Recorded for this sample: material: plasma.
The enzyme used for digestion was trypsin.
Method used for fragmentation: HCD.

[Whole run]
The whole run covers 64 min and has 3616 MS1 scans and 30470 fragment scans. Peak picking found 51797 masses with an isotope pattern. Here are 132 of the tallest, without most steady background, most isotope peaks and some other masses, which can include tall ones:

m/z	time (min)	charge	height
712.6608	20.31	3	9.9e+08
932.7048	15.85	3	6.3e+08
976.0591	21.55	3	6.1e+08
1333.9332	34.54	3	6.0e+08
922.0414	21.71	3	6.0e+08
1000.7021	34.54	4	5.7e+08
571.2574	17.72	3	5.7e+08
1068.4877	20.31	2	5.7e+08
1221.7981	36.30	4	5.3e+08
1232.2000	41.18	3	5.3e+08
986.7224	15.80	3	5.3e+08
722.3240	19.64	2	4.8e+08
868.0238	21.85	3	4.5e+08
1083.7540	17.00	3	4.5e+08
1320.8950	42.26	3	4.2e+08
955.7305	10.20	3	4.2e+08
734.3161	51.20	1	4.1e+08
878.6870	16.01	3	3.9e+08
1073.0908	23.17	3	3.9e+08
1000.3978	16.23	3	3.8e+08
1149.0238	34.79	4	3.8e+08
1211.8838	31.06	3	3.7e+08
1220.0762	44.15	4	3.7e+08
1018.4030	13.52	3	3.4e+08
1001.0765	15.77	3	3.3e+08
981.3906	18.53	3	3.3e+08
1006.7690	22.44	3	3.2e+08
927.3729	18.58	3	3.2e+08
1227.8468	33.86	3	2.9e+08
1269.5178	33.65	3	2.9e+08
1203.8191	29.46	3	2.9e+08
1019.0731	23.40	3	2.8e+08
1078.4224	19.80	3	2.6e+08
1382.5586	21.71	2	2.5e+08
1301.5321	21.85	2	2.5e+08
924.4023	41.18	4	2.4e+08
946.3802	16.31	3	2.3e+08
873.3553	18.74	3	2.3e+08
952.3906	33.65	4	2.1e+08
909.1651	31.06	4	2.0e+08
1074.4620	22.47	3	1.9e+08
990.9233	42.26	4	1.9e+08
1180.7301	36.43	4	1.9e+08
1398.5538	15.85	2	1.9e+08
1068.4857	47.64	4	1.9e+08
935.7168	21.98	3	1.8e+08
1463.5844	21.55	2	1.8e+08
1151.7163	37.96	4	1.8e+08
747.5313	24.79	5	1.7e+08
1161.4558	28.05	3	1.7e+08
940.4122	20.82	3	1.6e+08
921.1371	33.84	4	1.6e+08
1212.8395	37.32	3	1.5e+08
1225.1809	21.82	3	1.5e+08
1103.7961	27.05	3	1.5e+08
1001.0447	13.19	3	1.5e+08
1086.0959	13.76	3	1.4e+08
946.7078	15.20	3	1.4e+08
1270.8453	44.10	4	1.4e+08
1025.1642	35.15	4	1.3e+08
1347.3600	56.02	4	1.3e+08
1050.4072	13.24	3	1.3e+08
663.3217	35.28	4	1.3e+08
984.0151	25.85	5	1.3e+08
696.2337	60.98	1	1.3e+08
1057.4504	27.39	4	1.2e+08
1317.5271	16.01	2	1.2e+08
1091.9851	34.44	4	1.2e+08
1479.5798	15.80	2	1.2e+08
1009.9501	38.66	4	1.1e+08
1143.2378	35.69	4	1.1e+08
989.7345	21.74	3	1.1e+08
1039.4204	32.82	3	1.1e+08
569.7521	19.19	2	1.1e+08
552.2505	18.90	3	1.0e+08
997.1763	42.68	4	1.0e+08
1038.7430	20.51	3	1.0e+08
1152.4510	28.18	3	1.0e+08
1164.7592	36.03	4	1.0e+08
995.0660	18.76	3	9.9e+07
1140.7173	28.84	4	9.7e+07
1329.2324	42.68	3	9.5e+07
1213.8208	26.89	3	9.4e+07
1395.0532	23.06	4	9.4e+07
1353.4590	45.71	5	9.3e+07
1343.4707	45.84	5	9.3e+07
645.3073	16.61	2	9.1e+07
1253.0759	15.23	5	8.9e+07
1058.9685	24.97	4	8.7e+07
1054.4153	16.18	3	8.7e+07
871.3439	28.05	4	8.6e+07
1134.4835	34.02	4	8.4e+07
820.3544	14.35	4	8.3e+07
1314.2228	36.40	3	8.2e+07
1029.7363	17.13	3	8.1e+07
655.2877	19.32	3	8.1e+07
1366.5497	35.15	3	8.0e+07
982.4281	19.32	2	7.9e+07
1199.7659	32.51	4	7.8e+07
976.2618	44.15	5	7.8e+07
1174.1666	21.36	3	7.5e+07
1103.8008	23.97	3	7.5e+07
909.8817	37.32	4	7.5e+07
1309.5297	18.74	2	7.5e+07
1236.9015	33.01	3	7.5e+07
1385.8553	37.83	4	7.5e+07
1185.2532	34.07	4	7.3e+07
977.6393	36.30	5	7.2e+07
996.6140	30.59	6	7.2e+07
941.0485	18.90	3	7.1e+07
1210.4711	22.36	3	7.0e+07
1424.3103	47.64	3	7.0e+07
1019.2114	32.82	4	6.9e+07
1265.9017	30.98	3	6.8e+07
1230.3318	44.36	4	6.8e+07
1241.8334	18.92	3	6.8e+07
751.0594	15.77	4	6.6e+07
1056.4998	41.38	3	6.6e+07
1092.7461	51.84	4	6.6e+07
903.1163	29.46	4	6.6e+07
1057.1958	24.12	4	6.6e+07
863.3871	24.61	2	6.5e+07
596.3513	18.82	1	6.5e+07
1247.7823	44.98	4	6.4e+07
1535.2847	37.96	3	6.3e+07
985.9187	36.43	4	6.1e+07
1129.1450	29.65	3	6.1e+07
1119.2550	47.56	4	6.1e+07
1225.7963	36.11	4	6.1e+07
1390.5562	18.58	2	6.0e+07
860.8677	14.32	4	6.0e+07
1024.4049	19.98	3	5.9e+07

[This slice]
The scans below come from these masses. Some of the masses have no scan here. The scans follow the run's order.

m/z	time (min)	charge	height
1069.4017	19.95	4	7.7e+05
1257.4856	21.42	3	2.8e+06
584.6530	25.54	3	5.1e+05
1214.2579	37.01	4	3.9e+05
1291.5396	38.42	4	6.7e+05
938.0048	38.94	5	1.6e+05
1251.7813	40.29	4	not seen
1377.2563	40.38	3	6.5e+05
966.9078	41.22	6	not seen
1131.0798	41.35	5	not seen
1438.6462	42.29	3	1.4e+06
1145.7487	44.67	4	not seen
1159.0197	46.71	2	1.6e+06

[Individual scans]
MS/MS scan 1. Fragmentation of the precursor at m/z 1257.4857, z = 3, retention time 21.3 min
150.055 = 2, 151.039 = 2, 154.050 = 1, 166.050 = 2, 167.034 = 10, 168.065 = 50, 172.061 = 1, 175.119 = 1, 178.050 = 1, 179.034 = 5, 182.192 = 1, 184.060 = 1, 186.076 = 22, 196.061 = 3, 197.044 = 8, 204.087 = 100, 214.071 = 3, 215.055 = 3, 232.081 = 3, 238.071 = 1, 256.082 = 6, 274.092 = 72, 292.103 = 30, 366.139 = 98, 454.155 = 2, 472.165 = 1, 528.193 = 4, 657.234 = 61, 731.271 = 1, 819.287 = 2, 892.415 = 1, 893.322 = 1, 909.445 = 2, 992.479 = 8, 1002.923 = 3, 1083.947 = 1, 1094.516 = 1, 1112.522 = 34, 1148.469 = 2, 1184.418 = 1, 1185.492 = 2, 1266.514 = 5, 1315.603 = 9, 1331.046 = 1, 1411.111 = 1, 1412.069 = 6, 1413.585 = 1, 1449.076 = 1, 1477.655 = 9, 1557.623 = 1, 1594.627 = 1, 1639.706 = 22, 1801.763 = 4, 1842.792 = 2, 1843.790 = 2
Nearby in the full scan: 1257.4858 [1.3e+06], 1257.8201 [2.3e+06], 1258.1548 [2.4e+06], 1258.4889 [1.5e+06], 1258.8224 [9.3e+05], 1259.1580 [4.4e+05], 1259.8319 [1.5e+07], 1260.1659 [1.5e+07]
Ion assignments: none made
Call: no peptide assigned

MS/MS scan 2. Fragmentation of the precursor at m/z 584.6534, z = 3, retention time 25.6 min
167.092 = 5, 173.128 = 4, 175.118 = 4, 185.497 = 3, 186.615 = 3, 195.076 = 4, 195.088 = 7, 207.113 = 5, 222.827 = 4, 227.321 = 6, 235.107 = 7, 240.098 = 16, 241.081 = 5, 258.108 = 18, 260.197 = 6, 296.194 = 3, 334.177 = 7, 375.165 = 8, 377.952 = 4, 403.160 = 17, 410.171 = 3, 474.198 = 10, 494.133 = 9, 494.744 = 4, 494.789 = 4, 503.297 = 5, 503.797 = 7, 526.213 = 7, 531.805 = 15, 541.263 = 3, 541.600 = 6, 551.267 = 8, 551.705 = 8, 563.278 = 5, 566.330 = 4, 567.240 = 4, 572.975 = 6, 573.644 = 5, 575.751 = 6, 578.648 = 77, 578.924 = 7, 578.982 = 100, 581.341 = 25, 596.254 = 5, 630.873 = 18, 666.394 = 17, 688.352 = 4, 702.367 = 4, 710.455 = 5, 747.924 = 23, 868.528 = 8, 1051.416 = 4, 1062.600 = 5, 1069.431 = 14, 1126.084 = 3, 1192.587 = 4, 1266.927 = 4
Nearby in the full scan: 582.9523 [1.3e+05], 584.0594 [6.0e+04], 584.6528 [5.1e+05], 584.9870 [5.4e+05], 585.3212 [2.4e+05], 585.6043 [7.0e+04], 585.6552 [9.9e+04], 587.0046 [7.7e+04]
Ion assignments: int(GH-CO) = 167.092; int(GH) = 195.088; int(YA-CO) = 207.113; int(YA) = 235.107; b2-H2O = 240.098; b2-NH3 = 241.081; b2 = 258.108; y2 = 260.197; int(YAV) = 334.177; b3-H2O = 403.160; b4-H2O = 474.198; y9++ = 503.297; y10++ = 531.805; p-H2O+++ = 578.648; p-NH3+++ = 578.982; y11++ = 581.341; y12++ = 630.873; y13++ = 666.394; y6 = 710.455; y14++ = 747.924; y8 = 868.528; y10 = 1062.600
Call: EQYAVVGHSAHIVTLK, probability 99%

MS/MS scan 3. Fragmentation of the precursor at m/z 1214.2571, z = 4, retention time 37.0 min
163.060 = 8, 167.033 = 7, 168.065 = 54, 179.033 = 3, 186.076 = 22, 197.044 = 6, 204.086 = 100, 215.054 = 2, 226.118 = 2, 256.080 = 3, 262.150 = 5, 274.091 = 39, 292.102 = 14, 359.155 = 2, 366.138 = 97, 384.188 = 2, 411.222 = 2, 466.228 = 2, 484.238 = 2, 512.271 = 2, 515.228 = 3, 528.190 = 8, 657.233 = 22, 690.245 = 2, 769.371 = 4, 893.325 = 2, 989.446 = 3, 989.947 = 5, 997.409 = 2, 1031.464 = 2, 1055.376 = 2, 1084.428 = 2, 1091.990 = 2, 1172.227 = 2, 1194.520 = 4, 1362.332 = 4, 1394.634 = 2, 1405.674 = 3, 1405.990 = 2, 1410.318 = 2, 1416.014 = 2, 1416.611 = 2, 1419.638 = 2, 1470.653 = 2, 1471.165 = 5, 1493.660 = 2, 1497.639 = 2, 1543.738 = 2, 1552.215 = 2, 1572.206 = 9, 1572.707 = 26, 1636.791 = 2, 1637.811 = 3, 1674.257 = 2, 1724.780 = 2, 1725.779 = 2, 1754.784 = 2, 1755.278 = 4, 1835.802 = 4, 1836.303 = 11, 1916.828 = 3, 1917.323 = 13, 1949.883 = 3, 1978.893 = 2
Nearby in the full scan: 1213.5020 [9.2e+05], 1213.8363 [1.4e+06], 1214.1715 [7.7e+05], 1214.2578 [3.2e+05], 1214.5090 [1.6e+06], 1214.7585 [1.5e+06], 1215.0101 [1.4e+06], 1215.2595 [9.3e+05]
Ion assignments: HexNAc-2H2O = 168.065; HexNAc-H2O = 186.076; HexNAc = 204.086; int(PQ) = 226.118; y2 = 262.150; NeuAc-H2O = 274.091; NeuAc = 292.102; HexHexNAc = 366.138; int(PSQA) = 384.188; b5 = 515.228; Hex2HexNAc = 528.190; HexHexNAcNeuAc = 657.233; y8 = 997.409; b10 = 1031.464; y9 = 1084.428; b11 = 1194.520; b13 = 1419.638; Y0++ = 1470.653; Y0++ M+1 = 1471.165; Y1++ = 1572.206; Y1++ M+1 = 1572.707; Y3++ = 1754.784; Y3++ M+1 = 1755.278; Y4++ = 1835.802; Y4++ M+1 = 1836.303; Y5++ = 1916.828; Y5++ M+1 = 1917.323
Call: MPSQAPTGNFYPQPLLN(+1913.68)SSMC(+57.02)LEDSR, probability 90%

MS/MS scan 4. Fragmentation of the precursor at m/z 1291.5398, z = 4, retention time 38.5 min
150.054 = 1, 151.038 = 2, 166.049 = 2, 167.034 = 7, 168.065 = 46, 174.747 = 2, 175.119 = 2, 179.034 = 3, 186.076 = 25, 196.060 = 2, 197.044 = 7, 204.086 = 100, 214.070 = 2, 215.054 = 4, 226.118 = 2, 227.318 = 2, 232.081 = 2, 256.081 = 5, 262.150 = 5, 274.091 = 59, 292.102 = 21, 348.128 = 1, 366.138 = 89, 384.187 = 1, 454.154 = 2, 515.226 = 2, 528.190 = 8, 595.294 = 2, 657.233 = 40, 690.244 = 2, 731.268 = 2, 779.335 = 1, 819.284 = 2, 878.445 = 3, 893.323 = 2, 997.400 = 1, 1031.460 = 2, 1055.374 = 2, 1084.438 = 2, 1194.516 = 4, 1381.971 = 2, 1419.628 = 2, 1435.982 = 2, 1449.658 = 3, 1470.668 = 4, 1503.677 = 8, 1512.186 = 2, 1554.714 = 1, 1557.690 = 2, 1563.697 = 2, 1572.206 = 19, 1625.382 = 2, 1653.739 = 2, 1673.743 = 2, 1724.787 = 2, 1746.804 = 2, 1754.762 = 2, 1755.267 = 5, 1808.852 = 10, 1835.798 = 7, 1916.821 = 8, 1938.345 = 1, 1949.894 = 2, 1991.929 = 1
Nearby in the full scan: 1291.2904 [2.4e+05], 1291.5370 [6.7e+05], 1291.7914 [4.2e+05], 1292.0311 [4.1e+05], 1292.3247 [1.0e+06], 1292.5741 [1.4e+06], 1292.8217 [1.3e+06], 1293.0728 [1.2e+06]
Ion assignments: HexNAc-2H2O = 168.065; y1 = 175.119; HexNAc-H2O = 186.076; HexNAc = 204.086; int(PQ) = 226.118; y2 = 262.150; HexHexNAc = 366.138; int(PSQA) = 384.187; b5 = 515.226; Hex2HexNAc = 528.190; y6 = 779.335; y8 = 997.400; b10 = 1031.460; y9 = 1084.438; b11 = 1194.516; b13 = 1419.628; Y0++ = 1470.668; y13-H2O = 1503.677; Y1++ = 1572.206; Y2++ = 1673.743; y15 = 1746.804; Y3++ = 1754.762; Y3++ M+1 = 1755.267; Y4++ = 1835.798; Y5++ = 1916.821
Call: MPSQAPTGNFYPQPLLNSSMC(+57.02)LEDSR carrying about 2223 Da of N-glycan of unsettled composition, probability 90%

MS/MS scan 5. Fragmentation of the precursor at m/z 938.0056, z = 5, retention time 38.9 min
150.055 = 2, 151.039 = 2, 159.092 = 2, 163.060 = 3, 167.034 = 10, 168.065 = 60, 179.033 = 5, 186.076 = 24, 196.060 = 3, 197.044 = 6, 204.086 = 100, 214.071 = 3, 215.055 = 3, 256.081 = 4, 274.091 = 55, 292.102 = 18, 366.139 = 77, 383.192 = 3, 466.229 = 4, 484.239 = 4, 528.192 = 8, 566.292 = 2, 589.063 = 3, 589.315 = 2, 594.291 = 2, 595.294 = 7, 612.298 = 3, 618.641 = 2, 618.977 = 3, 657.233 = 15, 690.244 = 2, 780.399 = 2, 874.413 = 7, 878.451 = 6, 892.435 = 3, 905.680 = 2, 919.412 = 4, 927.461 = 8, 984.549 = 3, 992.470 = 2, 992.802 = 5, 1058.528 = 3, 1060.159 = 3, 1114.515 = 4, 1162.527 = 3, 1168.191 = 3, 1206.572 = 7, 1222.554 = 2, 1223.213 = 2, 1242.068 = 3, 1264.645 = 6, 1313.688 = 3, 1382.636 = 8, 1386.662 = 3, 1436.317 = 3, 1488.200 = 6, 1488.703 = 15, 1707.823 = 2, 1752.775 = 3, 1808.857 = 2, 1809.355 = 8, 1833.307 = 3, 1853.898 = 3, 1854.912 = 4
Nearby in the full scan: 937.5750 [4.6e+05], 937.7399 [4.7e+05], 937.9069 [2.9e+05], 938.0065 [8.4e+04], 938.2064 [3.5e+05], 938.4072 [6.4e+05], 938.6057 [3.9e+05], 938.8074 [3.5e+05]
Ion assignments: none made
Call: no peptide assigned

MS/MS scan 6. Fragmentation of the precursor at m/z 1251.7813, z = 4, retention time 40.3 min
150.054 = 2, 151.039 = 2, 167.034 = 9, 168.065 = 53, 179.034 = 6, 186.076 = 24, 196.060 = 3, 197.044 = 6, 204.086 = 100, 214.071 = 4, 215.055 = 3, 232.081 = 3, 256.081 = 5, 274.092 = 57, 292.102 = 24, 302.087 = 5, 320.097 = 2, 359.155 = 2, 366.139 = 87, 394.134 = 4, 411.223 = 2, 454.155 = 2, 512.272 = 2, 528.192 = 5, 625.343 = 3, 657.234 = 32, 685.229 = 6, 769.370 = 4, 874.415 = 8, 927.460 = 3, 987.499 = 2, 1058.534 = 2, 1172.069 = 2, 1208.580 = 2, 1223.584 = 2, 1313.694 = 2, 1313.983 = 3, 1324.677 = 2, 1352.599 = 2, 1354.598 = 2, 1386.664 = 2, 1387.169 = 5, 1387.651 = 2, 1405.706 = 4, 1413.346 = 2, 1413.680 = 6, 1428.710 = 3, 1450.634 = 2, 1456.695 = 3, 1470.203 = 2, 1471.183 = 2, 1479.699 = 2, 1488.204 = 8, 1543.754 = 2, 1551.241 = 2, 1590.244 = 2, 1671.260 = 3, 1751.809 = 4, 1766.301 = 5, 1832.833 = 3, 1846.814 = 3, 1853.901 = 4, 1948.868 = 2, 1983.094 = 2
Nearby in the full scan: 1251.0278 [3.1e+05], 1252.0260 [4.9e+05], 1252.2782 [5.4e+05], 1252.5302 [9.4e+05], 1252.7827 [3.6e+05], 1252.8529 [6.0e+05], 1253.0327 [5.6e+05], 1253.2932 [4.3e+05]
Ion assignments: HexNAc-2H2O = 168.065; HexNAc-H2O = 186.076; HexNAc = 204.086; HexHexNAc = 366.139; Hex2HexNAc = 528.192; y8 = 874.415; y18++ = 927.460; y9 = 987.499; y10 = 1058.534; y23++ = 1172.069; y13 = 1313.694; Y0++ = 1386.664; Y0++ M+1 = 1387.169; y14 = 1428.710; Y1++ = 1488.204; Y5++ = 1832.833; y18 = 1853.901
Call: NISDGFDGIPDNVDAALALPAHSYSGR plus an N-glycan near 2232 Da; its composition is open, probability 90%

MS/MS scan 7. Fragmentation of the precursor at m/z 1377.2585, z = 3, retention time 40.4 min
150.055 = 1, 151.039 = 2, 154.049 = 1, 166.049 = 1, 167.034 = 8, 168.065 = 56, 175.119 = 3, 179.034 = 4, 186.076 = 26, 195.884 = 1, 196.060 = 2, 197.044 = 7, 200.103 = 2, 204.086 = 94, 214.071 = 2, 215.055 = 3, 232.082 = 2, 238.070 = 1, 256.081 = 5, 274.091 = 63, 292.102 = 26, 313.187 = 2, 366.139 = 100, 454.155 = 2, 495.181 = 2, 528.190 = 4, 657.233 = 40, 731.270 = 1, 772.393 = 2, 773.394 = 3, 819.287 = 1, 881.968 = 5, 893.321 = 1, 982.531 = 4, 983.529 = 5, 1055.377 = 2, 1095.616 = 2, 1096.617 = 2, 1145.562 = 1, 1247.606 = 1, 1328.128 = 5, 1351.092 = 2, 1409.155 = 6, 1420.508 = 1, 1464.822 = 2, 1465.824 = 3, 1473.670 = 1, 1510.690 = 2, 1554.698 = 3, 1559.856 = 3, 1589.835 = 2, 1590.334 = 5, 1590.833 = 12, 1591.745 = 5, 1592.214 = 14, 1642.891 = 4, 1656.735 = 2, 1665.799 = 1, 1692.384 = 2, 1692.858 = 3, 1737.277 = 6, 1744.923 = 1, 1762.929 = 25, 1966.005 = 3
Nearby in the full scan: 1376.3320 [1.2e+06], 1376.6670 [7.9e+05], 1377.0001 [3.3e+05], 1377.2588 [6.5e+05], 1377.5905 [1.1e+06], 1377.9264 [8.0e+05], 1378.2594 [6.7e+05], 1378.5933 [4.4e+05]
Ion assignments: HexNAc-2H2O = 168.065; y1 = 175.119; HexNAc-H2O = 186.076; b2 = 200.103; HexNAc = 204.086; NeuAc-H2O = 274.091; NeuAc = 292.102; b3 = 313.187; HexHexNAc = 366.139; Hex2HexNAc = 528.190; HexHexNAcNeuAc = 657.233; Y1++ = 881.968; Y2++ = 983.529; Y4++ = 1145.562; Y0 = 1559.856; Y1 = 1762.929; Y2 = 1966.005
Call: AQLLQGLGFN(+2569.90)LTER, probability 90%

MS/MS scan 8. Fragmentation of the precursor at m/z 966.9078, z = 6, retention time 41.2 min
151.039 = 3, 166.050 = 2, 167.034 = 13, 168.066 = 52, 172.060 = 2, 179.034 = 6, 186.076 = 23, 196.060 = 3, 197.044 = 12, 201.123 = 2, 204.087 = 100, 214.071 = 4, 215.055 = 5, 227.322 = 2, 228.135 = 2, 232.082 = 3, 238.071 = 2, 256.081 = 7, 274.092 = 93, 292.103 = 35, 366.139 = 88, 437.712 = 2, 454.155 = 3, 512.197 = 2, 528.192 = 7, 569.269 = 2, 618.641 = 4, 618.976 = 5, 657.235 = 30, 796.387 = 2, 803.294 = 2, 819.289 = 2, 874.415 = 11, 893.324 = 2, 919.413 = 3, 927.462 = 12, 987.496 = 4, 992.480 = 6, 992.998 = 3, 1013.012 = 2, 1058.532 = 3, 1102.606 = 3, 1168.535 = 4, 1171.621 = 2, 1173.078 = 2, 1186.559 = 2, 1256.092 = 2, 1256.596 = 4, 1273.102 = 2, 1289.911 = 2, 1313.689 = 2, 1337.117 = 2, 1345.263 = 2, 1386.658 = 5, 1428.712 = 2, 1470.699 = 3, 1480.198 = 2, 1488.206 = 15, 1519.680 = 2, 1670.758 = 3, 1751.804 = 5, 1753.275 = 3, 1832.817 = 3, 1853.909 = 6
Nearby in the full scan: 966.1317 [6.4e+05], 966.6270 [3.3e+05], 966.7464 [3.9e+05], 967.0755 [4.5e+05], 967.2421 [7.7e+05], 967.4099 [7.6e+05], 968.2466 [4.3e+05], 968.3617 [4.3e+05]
Ion assignments: HexNAc-2H2O = 168.066; HexNAc-H2O = 186.076; int(IS) = 201.123; HexNAc = 204.087; b2 = 228.135; NeuAc-H2O = 274.092; NeuAc = 292.103; HexHexNAc = 366.139; y8++ = 437.712; HexHexNAcFuc = 512.197; Hex2HexNAc = 528.192; y5 = 569.269; y18+++ = 618.641; y18+++ M+1 = 618.976; HexHexNAcNeuAc = 657.235; y8 = 874.415; b9 = 919.413; y18++ = 927.462; y9 = 987.496; Y1+++ = 992.480; y10 = 1058.532; y11 = 1171.621; y25++ = 1273.102; y13 = 1313.689; Y0++ = 1386.658; y14 = 1428.712; Y1++ = 1488.206; Y3++ = 1670.758; Y4++ = 1751.804; Y5++ = 1832.817; y18 = 1853.909
Call: NISDGFDGIPDNVDAALALPAHSYSGR, glycosylated (about 3024 Da of glycan, composition uncertain), probability 90%

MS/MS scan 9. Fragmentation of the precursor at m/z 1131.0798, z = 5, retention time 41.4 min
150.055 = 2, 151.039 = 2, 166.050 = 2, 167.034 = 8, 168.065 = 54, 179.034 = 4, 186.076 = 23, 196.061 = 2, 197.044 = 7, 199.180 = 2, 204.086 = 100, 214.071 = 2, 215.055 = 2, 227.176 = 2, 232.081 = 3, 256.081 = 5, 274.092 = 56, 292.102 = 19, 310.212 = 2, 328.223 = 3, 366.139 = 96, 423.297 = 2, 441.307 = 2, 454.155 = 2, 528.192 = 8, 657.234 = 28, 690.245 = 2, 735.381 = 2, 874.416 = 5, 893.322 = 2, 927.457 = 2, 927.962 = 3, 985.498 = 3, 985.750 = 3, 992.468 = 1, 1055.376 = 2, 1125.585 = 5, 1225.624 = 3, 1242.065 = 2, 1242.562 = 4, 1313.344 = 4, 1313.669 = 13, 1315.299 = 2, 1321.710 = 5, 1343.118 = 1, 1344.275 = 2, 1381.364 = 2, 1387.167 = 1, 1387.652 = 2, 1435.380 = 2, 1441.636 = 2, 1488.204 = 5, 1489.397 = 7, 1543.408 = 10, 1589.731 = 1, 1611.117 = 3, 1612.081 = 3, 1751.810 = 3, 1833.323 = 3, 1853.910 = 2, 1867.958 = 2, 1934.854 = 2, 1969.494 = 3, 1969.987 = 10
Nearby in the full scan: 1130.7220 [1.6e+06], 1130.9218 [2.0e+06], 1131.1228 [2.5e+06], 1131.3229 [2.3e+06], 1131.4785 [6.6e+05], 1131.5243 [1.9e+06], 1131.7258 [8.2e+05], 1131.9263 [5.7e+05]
Ion assignments: none made
Call: unidentified

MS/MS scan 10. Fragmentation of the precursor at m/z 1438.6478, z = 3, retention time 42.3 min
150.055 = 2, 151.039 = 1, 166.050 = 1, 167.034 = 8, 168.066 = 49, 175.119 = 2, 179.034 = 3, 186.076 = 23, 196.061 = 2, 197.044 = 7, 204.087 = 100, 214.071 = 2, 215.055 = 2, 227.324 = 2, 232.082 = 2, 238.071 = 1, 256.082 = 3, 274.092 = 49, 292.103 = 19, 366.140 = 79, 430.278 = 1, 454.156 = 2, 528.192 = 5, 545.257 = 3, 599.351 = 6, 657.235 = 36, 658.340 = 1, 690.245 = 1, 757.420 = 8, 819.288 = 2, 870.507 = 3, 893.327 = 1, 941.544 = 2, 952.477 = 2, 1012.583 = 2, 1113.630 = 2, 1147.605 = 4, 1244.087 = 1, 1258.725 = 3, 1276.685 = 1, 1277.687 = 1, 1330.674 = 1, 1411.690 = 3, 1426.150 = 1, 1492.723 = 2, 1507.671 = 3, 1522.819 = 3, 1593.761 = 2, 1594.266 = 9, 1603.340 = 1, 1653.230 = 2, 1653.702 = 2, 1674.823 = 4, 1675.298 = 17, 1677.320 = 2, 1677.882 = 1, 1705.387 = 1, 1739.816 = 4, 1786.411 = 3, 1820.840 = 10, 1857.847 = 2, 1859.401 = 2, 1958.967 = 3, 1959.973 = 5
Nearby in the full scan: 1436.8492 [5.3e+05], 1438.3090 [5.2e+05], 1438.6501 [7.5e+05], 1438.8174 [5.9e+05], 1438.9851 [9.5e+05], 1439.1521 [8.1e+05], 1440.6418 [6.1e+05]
Ion assignments: none made
Call: unidentified

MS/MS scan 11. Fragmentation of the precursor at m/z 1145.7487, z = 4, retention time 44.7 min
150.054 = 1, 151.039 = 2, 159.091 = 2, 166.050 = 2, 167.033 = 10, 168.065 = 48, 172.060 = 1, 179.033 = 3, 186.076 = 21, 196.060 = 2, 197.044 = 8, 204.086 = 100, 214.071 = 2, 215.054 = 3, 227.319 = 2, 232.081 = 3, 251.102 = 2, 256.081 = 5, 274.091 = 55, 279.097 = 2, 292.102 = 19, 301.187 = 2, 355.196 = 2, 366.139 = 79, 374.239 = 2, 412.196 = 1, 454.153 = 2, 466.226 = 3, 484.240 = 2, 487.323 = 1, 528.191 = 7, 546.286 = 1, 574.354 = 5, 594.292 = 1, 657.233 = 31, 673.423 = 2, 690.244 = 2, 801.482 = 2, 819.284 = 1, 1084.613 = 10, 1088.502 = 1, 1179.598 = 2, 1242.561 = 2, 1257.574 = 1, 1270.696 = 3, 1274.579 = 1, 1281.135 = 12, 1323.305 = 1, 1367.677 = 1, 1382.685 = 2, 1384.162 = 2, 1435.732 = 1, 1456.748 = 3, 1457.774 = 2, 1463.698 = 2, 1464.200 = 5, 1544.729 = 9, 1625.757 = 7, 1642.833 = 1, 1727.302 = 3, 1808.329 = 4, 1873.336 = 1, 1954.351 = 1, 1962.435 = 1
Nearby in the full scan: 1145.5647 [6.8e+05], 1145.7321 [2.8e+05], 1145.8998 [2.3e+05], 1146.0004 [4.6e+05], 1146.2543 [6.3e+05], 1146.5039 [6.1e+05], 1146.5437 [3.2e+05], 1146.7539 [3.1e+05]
Ion assignments: Imm-W = 159.091; HexNAc-2H2O = 168.065; HexNAc-H2O = 186.076; HexNAc = 204.086; NeuAc-H2O = 274.091; NeuAc = 292.102; HexHexNAc = 366.139; y3 = 374.239; int(PWQ) = 412.196; y4 = 487.323; Hex2HexNAc = 528.191; y5 = 574.354; HexHexNAcNeuAc = 657.233; y6 = 673.423; y7 = 801.482; y9 = 1084.613; b11 = 1088.502; Y0++ = 1179.598; y10 = 1270.696; b12 = 1274.579; Y1++ = 1281.135; y12 = 1456.748; Y3++ = 1463.698; Y3++ M+1 = 1464.200; Y4++ = 1544.729; Y5++ = 1625.757; y13 = 1642.833
Call: IVGGTNSSWGEWPWQVSLQVK plus an N-glycan near 2222 Da; its composition is open, probability 90%

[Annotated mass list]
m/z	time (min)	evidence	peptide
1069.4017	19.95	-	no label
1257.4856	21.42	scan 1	no label
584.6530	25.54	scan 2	EQYAVVGHSAHIVTLK
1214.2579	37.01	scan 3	MPSQAPTGNFYPQPLLN(+1913.68)SSMC(+57.02)LEDSR
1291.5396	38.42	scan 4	MPSQAPTGNFYPQPLLNSSMC(+57.02)LEDSR with an N-glycan of about 2223 Da, composition not settled
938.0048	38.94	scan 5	no label
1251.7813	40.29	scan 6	NISDGFDGIPDNVDAALALPAHSYSGR with an N-glycan of about 2232 Da, composition not settled
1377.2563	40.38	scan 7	AQLLQGLGFN(+2569.90)LTER
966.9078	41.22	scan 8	NISDGFDGIPDNVDAALALPAHSYSGR carrying about 3024 Da of N-glycan of unsettled composition
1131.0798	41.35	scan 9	no label
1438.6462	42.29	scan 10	no label
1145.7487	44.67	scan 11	IVGGTNSSWGEWPWQVSLQVK, glycosylated (about 2222 Da of glycan, composition uncertain)
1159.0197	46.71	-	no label